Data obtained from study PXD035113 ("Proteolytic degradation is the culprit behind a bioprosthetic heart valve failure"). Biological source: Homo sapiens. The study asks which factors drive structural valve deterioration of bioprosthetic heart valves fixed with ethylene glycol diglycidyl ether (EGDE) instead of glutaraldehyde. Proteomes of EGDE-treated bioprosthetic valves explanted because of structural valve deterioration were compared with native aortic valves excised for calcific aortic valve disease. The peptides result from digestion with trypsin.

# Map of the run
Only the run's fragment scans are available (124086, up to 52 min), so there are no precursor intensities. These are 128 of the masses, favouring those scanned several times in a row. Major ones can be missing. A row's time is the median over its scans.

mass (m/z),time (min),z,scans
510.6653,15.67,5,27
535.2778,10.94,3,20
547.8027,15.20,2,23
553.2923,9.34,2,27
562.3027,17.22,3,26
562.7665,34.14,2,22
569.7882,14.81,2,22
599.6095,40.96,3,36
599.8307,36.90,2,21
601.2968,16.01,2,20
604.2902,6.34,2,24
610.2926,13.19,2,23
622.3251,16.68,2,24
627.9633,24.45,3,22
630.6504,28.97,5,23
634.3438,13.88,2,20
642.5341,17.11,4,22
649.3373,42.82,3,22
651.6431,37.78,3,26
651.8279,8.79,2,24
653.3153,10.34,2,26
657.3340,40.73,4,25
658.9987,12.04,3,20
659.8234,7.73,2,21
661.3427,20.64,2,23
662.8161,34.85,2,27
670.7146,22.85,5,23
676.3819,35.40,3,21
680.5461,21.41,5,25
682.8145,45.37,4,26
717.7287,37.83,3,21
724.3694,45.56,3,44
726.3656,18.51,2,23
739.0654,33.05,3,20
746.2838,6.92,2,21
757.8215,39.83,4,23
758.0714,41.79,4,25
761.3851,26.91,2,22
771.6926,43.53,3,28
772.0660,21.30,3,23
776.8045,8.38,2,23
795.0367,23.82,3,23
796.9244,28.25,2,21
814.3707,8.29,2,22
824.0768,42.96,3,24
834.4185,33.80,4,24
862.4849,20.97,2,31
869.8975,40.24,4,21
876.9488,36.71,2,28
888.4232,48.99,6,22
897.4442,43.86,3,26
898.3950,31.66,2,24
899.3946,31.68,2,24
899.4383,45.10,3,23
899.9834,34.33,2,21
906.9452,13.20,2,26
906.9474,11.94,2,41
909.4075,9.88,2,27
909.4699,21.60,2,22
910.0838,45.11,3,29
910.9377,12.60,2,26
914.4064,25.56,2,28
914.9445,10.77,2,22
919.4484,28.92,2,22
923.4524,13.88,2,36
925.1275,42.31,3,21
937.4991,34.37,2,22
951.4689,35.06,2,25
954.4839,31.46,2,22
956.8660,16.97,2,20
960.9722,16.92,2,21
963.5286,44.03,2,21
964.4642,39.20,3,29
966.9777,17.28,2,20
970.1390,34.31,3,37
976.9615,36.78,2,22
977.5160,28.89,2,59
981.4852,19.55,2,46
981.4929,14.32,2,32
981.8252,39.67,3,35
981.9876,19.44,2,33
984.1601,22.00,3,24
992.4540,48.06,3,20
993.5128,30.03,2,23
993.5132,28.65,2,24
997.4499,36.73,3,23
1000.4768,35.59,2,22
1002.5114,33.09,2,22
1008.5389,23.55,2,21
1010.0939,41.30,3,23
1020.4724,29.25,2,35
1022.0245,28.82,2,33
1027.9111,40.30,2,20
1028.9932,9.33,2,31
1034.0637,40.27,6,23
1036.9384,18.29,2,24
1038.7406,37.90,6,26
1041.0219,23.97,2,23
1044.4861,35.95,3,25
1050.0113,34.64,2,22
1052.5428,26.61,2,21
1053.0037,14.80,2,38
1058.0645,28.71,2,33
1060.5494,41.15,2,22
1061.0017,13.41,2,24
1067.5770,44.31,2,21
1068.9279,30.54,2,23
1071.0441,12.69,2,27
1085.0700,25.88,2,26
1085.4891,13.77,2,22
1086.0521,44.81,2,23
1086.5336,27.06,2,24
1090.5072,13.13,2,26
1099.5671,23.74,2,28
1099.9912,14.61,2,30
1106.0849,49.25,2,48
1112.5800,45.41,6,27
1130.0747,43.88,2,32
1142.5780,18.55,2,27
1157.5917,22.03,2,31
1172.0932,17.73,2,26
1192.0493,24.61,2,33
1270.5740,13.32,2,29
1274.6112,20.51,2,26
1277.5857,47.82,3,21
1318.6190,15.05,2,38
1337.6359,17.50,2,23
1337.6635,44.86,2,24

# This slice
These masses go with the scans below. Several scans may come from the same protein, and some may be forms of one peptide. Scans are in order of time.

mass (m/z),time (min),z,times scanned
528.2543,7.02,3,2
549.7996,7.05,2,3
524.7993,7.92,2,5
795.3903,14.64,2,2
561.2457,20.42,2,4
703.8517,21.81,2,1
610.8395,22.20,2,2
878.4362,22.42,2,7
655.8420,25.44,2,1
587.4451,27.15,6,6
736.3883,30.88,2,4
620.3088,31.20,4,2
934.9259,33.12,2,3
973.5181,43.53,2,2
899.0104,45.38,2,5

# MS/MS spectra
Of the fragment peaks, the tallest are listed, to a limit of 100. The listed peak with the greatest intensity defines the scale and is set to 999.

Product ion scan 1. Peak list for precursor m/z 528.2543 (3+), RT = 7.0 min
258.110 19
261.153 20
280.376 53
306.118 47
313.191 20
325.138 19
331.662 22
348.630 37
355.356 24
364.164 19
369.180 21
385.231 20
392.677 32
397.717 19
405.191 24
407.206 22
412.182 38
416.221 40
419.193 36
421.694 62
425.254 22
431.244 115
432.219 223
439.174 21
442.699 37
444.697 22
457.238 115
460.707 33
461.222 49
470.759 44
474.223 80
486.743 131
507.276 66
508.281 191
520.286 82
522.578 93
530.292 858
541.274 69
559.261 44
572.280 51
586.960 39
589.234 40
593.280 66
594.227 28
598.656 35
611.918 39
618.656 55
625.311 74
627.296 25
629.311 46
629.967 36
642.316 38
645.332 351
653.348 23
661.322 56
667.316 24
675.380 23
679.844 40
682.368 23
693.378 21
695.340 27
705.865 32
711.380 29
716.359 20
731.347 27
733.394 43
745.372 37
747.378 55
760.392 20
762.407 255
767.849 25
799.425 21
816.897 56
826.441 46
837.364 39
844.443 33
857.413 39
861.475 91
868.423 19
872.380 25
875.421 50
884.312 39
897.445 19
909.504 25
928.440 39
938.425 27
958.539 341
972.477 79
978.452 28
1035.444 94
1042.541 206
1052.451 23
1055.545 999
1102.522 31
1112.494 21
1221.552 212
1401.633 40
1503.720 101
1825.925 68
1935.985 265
First choice: HSEKEPETNVAEGR - near certain
Protein: Matrix-remodeling-associated protein 5 (MXRA5, Q9NR99)
Identified fragments: b7^2 = 419.193, y4 = 432.219, b8-H2O^2 = 460.707, y9^2 = 486.743, precursor-NH3^3 = 522.578, y6 = 645.332, b12-H2O^2 = 667.316, y12^2 = 679.844, b7 = 837.364, y8-H2O = 857.413, y8 = 875.421, b8 = 938.425, y9 = 972.477, b9-NH3 = 1035.444, b9 = 1052.451

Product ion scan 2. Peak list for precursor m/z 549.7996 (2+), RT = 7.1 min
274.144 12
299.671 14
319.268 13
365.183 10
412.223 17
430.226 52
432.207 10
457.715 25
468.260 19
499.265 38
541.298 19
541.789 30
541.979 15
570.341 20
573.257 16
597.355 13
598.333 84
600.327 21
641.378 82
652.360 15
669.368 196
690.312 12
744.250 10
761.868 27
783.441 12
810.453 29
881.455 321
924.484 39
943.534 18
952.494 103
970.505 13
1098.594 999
First choice: [Carbamidomethyl]-VRGEVAPDAK - long shot or VRGE[Carbamidomethyl]VAPDAK - long shot
These differ only in where the modification sits.
Protein: Galectin-1 (LGALS1, P09382), if the peptide is right
Identified fragments (top candidate): b5^2 = 299.671, y4-H2O = 412.223, y4 = 430.226, b4 = 499.265, a5 = 570.341, b5 = 598.333, y6 = 600.327, a6 = 641.378, b6 = 669.368, b8 = 881.455, y9-H2O = 924.484, b9 = 952.494, precursor = 1098.594

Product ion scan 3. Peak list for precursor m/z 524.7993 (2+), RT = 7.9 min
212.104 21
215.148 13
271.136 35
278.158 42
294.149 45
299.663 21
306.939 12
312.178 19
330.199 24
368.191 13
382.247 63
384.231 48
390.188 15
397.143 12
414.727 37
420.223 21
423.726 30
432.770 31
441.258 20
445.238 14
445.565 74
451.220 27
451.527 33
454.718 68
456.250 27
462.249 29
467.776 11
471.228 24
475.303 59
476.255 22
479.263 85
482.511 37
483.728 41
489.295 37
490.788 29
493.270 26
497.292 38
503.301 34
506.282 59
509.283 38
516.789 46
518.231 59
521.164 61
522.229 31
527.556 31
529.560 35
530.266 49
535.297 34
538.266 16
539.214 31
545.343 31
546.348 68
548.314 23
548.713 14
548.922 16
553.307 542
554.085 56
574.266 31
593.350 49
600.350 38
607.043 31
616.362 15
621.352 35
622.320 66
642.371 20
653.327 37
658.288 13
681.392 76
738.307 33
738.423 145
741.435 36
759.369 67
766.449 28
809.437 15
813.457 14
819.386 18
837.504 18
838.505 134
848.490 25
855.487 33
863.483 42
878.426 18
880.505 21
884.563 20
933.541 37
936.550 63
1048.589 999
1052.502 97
First choice: NPVGKPPSPR - near certain
Protein: Matrix-remodeling-associated protein 5 (MXRA5, Q9NR99)
Identified fragments: b2 = 212.104, b3-NH3 = 294.149, b4 = 368.191, y4 = 456.250, y9^2 = 467.776, b5-NH3 = 479.263, y5-H2O = 535.297, y5 = 553.307, b6 = 593.350, y6 = 681.392, y7 = 738.423, y8 = 837.504, precursor = 1048.589

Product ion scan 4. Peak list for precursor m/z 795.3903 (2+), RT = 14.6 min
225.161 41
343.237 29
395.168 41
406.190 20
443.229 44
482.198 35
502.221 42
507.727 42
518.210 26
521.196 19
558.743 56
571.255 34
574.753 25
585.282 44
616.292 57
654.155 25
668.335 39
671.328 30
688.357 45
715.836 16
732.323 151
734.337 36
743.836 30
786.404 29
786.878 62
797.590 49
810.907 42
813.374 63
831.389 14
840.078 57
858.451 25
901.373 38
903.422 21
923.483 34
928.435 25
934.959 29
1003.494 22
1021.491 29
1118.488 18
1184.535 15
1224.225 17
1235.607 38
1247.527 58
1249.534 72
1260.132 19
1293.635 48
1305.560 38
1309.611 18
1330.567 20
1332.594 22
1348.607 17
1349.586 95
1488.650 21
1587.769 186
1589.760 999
First choice: LKTEDTAVYYC[Carbamidomethyl]AR - near certain
Protein: Immunoglobulin heavy variable 3-72 (IGHV3-72, A0A0B4J1Y9)
Identified fragments: b2-NH3 = 225.161, b3 = 343.237, y3 = 406.190, b6-NH3 = 671.328, b6 = 688.357, y5 = 732.323, precursor-NH3^2 = 786.878, y6 = 831.389, b8 = 858.451, b9-H2O = 1003.494, y9 = 1118.488, y10 = 1247.527, y11-H2O = 1330.567, y11 = 1348.607

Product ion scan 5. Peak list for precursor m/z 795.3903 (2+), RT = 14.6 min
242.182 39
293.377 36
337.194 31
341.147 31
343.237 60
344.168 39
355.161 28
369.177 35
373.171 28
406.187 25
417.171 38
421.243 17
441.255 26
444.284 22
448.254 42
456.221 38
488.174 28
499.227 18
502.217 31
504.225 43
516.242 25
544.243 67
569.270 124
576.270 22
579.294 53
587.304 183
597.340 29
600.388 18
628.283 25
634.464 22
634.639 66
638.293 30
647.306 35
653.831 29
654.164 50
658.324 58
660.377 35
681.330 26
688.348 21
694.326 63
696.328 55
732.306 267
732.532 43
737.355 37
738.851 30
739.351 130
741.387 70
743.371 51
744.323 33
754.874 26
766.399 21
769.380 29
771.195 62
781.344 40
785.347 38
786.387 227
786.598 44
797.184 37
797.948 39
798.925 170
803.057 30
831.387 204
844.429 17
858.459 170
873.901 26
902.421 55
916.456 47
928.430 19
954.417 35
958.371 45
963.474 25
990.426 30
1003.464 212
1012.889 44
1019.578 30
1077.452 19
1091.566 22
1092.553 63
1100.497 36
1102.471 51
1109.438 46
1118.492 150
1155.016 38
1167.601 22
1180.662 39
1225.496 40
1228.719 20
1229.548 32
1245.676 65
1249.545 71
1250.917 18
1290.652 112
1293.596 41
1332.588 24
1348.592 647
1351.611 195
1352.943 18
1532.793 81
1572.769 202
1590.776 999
The same precursor as scan 4 and at about the same time. Recurring here: scan 4's b3, b6, b8, y3, y5, y6, y9 and y11.
First choice: LKTEDTAVYYC[Carbamidomethyl]AR - near certain
Protein: Immunoglobulin heavy variable 3-72 (IGHV3-72, A0A0B4J1Y9)
Identified fragments: b2 = 242.182, b3 = 343.237, y3 = 406.187, b5 = 587.304, b6 = 688.348, y5 = 732.306, y12^2 = 738.851, b7-H2O = 741.387, precursor-H2O^2 = 786.387, y6 = 831.387, b8 = 858.459, y7 = 902.421, y8 = 1003.464, y9-H2O = 1100.497, y9 = 1118.492, y10-H2O = 1229.548, y11 = 1348.592

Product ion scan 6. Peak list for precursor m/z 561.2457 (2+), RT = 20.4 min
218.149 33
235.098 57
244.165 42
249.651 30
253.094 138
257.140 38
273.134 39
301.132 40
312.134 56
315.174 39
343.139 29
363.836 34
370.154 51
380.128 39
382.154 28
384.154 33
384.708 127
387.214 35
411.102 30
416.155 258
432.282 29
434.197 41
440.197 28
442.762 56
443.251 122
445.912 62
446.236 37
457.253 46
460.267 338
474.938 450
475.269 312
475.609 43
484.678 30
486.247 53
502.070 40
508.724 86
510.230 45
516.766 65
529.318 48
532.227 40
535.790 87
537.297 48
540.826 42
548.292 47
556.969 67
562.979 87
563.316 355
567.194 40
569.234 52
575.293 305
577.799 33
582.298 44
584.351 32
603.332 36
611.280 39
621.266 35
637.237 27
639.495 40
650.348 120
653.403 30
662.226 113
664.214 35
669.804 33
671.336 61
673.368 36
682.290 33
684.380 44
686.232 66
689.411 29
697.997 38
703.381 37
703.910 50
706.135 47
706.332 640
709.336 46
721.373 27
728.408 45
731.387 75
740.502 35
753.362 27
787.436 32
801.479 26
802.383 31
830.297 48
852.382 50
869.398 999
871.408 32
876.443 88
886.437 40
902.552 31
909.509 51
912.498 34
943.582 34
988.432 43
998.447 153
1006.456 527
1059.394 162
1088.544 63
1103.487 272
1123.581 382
First choice: DHYMDWVR - near certain
Protein: Immunoglobulin heavy variable 3-72 (IGHV3-72, A0A0B4J1Y9)
Identified fragments: b2 = 253.094, b3 = 416.155, y3 = 460.267, y4 = 575.293, b5 = 662.226, y5 = 706.332, b6-H2O = 830.297, y6-NH3 = 852.382, y6 = 869.398, y7-H2O = 988.432, y7 = 1006.456

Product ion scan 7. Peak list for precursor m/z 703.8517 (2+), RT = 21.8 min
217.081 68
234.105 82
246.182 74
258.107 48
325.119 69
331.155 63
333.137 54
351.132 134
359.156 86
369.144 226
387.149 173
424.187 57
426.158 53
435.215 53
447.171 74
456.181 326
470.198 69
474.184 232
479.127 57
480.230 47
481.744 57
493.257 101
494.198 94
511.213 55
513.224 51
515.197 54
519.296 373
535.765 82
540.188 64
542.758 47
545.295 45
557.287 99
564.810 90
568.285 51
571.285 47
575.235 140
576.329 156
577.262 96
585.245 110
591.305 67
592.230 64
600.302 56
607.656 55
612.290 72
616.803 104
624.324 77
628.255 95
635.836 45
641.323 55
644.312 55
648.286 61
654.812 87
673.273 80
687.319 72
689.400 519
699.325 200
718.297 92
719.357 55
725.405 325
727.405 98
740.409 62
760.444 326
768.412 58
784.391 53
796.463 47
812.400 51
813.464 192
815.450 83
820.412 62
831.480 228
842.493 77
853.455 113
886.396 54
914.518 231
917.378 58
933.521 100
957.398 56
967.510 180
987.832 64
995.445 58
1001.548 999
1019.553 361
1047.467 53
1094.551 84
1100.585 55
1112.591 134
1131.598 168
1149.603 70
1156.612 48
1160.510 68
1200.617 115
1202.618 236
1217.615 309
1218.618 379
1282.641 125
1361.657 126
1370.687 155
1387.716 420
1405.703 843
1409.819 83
First choice: none found

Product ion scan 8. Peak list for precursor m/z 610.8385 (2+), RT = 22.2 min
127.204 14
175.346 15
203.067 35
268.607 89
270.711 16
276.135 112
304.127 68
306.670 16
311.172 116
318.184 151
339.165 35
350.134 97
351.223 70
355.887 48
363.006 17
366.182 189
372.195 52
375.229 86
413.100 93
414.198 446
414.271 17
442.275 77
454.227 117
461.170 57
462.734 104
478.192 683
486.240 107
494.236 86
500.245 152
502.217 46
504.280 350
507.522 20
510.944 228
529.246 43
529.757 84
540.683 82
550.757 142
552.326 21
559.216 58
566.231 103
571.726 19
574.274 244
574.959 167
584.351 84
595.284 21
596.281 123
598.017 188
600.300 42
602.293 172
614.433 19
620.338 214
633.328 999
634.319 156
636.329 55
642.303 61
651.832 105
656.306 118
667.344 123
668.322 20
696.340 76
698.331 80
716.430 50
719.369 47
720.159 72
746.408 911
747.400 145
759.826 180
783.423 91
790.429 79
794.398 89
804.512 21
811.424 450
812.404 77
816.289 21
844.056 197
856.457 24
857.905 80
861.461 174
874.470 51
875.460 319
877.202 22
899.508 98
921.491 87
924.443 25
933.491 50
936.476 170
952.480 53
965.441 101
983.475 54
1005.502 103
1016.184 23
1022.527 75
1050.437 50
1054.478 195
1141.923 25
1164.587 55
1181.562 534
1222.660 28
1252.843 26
First choice: no reliable match

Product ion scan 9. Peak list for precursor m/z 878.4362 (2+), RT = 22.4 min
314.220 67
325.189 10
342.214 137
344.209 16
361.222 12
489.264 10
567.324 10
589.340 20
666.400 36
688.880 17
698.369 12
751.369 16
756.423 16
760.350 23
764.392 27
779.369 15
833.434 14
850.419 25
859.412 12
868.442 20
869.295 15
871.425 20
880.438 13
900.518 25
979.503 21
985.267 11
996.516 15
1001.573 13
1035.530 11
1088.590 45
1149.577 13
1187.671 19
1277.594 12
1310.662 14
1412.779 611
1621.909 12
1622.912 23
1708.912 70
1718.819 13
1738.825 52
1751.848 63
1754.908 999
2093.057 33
First choice: DDSKNSLYLQMNSLK - toss-up
Protein: Immunoglobulin heavy variable 3-72 (IGHV3-72, A0A0B4J1Y9), if the peptide is right
Identified fragments: b7 = 760.350, y8-NH3 = 979.503, y8 = 996.516, b11-H2O = 1277.594, y11 = 1310.662

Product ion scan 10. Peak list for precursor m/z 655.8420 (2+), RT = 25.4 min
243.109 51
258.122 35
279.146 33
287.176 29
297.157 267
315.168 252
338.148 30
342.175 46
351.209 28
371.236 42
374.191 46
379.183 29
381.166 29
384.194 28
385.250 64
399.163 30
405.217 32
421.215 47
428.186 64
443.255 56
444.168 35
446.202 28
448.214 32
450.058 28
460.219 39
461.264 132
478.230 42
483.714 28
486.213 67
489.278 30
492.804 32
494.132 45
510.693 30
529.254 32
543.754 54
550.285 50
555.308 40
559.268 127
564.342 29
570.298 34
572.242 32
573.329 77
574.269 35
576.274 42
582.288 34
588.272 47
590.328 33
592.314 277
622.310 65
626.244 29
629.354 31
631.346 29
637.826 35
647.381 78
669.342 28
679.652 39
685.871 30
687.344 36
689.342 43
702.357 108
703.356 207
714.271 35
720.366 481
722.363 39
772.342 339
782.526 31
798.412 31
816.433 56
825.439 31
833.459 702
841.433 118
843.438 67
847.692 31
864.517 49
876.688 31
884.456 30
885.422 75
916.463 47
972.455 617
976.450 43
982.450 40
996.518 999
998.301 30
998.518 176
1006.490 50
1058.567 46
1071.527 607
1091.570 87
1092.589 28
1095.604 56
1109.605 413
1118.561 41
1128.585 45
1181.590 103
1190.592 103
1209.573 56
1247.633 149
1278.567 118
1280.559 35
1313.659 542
First choice: NSLYLQMNSLK - near certain
Protein: Immunoglobulin heavy variable 3-72 (IGHV3-72, A0A0B4J1Y9)
Identified fragments: a3 = 287.176, b3-H2O = 297.157, b3 = 315.168, internal-YLQ = 405.217, y4-H2O = 443.255, b4-H2O = 460.219, b4 = 478.230, y9^2 = 555.308, y5 = 592.314, b6-NH3 = 702.357, y6-NH3 = 703.356, y6 = 720.366, y7-NH3 = 816.433, y7 = 833.459, y8 = 996.518, y9-NH3 = 1092.589, y9 = 1109.605

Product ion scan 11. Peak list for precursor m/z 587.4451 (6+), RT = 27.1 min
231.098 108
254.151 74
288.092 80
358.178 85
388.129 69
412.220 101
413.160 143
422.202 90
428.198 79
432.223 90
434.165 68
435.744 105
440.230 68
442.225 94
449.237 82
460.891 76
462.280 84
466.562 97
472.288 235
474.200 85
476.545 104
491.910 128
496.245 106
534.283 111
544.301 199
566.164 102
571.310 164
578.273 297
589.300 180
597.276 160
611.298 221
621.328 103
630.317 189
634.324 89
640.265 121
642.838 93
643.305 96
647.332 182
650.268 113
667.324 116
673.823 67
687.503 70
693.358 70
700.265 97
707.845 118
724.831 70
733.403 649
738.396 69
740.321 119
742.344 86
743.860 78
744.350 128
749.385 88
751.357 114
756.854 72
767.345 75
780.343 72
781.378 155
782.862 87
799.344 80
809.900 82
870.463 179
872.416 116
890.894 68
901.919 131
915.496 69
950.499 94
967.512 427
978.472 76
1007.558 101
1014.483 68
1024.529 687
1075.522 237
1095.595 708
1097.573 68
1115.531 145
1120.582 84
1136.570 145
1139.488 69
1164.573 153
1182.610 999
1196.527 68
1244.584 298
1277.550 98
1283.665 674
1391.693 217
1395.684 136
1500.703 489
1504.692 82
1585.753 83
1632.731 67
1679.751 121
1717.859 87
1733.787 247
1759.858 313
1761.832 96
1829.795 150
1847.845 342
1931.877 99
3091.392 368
First choice: GLTEGLHGFHVHEFGDNTAGC[Carbamidomethyl]TSAGPHFNPLSR - very likely
Protein: Superoxide dismutase [Cu-Zn] (SOD1, P00441)
Identified fragments: b3-H2O = 254.151, internal-NPLS = 412.220, internal-FGDN = 434.165, y4 = 472.288, b6 = 571.310, b12-H2O^2 = 634.324, b13^2 = 707.845, y6 = 733.403, y14-NH3^2 = 742.344, b14^2 = 781.378, b15^2 = 809.900, y7 = 870.463, y8-NH3 = 950.499, y8 = 967.512, y9 = 1024.529, y11-H2O = 1164.573, y11 = 1182.610, y12 = 1283.665, y14 = 1500.703, b16 = 1733.787, b17 = 1847.845, b18-NH3 = 1931.877

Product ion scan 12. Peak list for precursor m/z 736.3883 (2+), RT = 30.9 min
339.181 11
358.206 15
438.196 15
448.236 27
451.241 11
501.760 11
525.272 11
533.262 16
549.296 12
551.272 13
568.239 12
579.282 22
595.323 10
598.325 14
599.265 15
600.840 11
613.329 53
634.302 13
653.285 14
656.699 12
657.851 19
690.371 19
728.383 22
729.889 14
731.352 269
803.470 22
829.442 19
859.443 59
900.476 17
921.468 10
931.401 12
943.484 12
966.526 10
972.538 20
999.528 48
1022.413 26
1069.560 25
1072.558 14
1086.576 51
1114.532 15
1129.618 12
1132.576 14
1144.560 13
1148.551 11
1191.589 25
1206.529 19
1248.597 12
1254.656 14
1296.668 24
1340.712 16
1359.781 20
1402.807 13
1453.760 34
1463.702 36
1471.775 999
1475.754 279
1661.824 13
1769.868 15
First choice: ASNLNLKPGEC[Carbamidomethyl]LR - near certain
Protein: Galectin-1 (LGALS1, P09382)
Identified fragments: y3 = 448.236, b6-H2O = 595.323, b6 = 613.329, y5 = 634.302, y6 = 731.352, y7 = 859.443, y8 = 972.538, y9-NH3 = 1069.560, y9 = 1086.576, y11-NH3 = 1296.668, precursor = 1471.775

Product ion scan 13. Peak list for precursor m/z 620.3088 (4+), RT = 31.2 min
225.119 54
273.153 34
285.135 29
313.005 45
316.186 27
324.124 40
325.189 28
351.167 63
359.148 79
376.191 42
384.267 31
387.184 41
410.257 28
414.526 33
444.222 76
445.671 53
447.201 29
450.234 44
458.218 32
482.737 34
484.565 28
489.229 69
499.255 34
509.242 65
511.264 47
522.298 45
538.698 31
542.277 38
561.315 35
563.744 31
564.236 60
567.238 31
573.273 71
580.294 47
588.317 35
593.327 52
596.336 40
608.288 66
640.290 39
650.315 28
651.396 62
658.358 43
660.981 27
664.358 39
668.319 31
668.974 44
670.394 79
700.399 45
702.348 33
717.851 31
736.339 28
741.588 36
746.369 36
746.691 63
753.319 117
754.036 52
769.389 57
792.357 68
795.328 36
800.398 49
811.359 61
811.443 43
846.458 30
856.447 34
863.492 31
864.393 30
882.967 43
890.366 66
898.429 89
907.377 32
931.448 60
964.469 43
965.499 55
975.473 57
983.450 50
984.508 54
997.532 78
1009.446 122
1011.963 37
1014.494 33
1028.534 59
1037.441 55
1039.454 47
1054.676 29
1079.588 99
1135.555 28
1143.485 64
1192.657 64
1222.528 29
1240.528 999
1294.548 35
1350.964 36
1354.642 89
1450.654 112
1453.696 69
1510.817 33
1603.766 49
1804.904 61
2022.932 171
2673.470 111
First choice: LQTIWKEEPIPC[Carbamidomethyl]TAHWHFGQ - very likely
Protein: Ribosyldihydronicotinamide dehydrogenase [quinone] (NQO2, P16083)
Identified fragments: b2-NH3 = 225.119, b3-H2O = 325.189, y3 = 351.167, internal-KEE = 387.184, internal-WKE = 444.222, internal-PC[Carbamidomethyl]TAH = 567.238, y11-H2O^2 = 668.319, y18^3 = 746.369, y6 = 811.359, y8 = 983.450, y16^2 = 1011.963, b8 = 1028.534, y9 = 1143.485, y10-H2O = 1222.528, y10 = 1240.528, y12 = 1450.654, b15 = 1804.904, y16 = 2022.932

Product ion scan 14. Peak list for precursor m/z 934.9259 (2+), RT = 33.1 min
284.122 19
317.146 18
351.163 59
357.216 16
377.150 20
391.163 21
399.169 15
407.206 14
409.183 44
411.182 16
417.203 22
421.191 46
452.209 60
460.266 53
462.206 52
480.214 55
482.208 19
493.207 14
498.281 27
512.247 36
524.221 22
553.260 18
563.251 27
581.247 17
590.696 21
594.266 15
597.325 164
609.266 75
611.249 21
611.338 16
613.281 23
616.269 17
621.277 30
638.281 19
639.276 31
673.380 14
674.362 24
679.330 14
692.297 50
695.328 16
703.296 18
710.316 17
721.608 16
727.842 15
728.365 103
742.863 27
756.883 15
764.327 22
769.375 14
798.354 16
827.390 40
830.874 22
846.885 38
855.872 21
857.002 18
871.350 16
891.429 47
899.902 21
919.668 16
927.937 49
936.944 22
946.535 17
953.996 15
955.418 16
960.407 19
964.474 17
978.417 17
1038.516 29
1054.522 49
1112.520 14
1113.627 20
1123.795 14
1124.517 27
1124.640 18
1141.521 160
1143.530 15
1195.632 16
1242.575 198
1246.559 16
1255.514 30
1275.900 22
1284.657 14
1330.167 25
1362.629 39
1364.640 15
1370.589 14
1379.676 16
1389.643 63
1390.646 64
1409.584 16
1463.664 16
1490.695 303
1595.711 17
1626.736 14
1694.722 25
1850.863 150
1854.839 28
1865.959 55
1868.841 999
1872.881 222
First choice: ASGYTFTSYYMHWVR - near certain
Protein: Immunoglobulin heavy variable 1-46 (IGHV1-46, P01743)
Identified fragments: y3 = 460.266, b5-H2O = 462.206, b5 = 480.214, y4 = 597.325, b6-H2O = 609.266, y9-NH3^2 = 613.281, y10^2 = 695.328, b7-H2O = 710.316, y5 = 728.365, y12^2 = 827.390, y13-H2O^2 = 846.885, y6 = 891.429, b9-H2O = 960.407, b9 = 978.417, y8-NH3 = 1124.517, y8 = 1141.521, y9 = 1242.575, y10 = 1389.643, y10 M+1 = 1390.646, b12 = 1409.584, y11 = 1490.695, b14 = 1694.722, precursor = 1868.841

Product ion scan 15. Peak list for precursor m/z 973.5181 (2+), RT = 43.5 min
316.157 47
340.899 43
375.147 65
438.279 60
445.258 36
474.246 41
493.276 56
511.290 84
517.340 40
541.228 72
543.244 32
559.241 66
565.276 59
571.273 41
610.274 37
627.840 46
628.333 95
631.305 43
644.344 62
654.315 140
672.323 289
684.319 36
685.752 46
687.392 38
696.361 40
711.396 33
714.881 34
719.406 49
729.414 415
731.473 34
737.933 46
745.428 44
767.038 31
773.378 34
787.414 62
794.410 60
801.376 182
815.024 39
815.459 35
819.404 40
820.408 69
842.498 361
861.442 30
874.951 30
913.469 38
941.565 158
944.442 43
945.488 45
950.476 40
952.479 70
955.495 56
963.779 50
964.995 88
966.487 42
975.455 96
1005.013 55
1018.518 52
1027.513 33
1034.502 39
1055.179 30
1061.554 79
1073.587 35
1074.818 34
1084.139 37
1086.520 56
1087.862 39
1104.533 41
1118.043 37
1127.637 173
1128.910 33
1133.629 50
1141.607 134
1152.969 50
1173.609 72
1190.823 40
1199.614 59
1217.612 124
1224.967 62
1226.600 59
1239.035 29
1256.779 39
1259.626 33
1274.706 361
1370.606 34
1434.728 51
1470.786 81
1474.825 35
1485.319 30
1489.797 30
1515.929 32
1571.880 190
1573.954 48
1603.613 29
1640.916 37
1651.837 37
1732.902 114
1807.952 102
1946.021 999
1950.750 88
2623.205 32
First choice: ASESPSIFWVLPDGSILK - near certain
Protein: Matrix-remodeling-associated protein 5 (MXRA5, Q9NR99)
Identified fragments: b4 = 375.147, y5 = 517.340, b6-H2O = 541.228, b6 = 559.241, b7-H2O = 654.315, b7 = 672.323, y7-H2O = 711.396, y7 = 729.414, y13^2 = 737.933, b8-H2O = 801.376, b8 = 819.404, y8 = 842.498, y9 = 941.565, precursor-NH3^2 = 964.995, b10-H2O = 1086.520, b10 = 1104.533, y10 = 1127.637, b11-H2O = 1199.614, b11 = 1217.612, y11 = 1274.706, y13 = 1474.825, y14 = 1571.880, y15-H2O = 1640.916, precursor = 1946.021

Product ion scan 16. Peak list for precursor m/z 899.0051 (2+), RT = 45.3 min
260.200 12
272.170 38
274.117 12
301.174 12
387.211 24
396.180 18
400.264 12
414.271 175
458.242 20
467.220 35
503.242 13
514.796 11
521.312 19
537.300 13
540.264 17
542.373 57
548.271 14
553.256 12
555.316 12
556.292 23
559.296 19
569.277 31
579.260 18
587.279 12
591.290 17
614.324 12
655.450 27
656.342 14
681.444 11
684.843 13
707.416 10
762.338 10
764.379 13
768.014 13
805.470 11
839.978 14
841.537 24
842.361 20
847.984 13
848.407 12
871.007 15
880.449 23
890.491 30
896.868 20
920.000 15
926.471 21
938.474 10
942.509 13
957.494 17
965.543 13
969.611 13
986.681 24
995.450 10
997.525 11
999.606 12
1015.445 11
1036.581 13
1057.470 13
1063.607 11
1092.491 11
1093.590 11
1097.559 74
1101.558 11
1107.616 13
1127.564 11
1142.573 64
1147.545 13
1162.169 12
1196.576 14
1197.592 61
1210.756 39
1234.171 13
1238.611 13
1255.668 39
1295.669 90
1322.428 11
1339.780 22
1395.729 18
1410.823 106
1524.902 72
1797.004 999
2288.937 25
First choice: SWLAELQQWLKPGLK - near certain
Protein: Monocyte differentiation antigen CD14 (CD14, P08571)
Identified fragments: y2 = 260.200, b2 = 274.117, b3 = 387.211, y4 = 414.271, b4 = 458.242, y5 = 542.373, internal-LQQW = 556.292, b5-H2O = 569.277, b5 = 587.279, y6 = 655.450, y7 = 841.537, precursor-NH3^2 = 890.491, b8-H2O = 938.474, y8 = 969.611, b9 = 1142.573, y10 = 1210.756, b10-NH3 = 1238.611, b10 = 1255.668, y11 = 1339.780, y12 = 1410.823

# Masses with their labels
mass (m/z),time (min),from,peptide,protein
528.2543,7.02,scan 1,HSEKEPETNVAEGR,MXRA5
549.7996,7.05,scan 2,[Carbamidomethyl]-VRGEVAPDAK (only a guess),"LGALS1, if the peptide is right"
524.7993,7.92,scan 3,NPVGKPPSPR,MXRA5
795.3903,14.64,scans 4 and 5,LKTEDTAVYYC[Carbamidomethyl]AR,IGHV3-72
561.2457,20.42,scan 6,DHYMDWVR,IGHV3-72
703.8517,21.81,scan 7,no label,-
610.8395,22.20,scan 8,no label,-
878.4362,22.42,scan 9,DDSKNSLYLQMNSLK (uncertain),"IGHV3-72, if the peptide is right"
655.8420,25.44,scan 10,NSLYLQMNSLK,IGHV3-72
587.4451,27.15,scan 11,GLTEGLHGFHVHEFGDNTAGC[Carbamidomethyl]TSAGPHFNPLSR,SOD1
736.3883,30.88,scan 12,ASNLNLKPGEC[Carbamidomethyl]LR,LGALS1
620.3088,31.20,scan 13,LQTIWKEEPIPC[Carbamidomethyl]TAHWHFGQ,NQO2
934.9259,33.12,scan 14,ASGYTFTSYYMHWVR,IGHV1-46
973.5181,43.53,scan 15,ASESPSIFWVLPDGSILK,MXRA5
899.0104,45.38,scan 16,SWLAELQQWLKPGLK,CD14

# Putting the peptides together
- Scans 1, 3 and 15: 3 peptides of Matrix-remodeling-associated protein 5 (MXRA5, Q9NR99). These scans cover residues 505-522, 749-762 and 1712-1721 of its 2828 residues.
- Scans 4, 5, 6 and 10: 3 peptides of Immunoglobulin heavy variable 3-72 (IGHV3-72, A0A0B4J1Y9). These scans cover residues 50-57 and 98-119 of its 119 residues. Scan 9 may belong here too.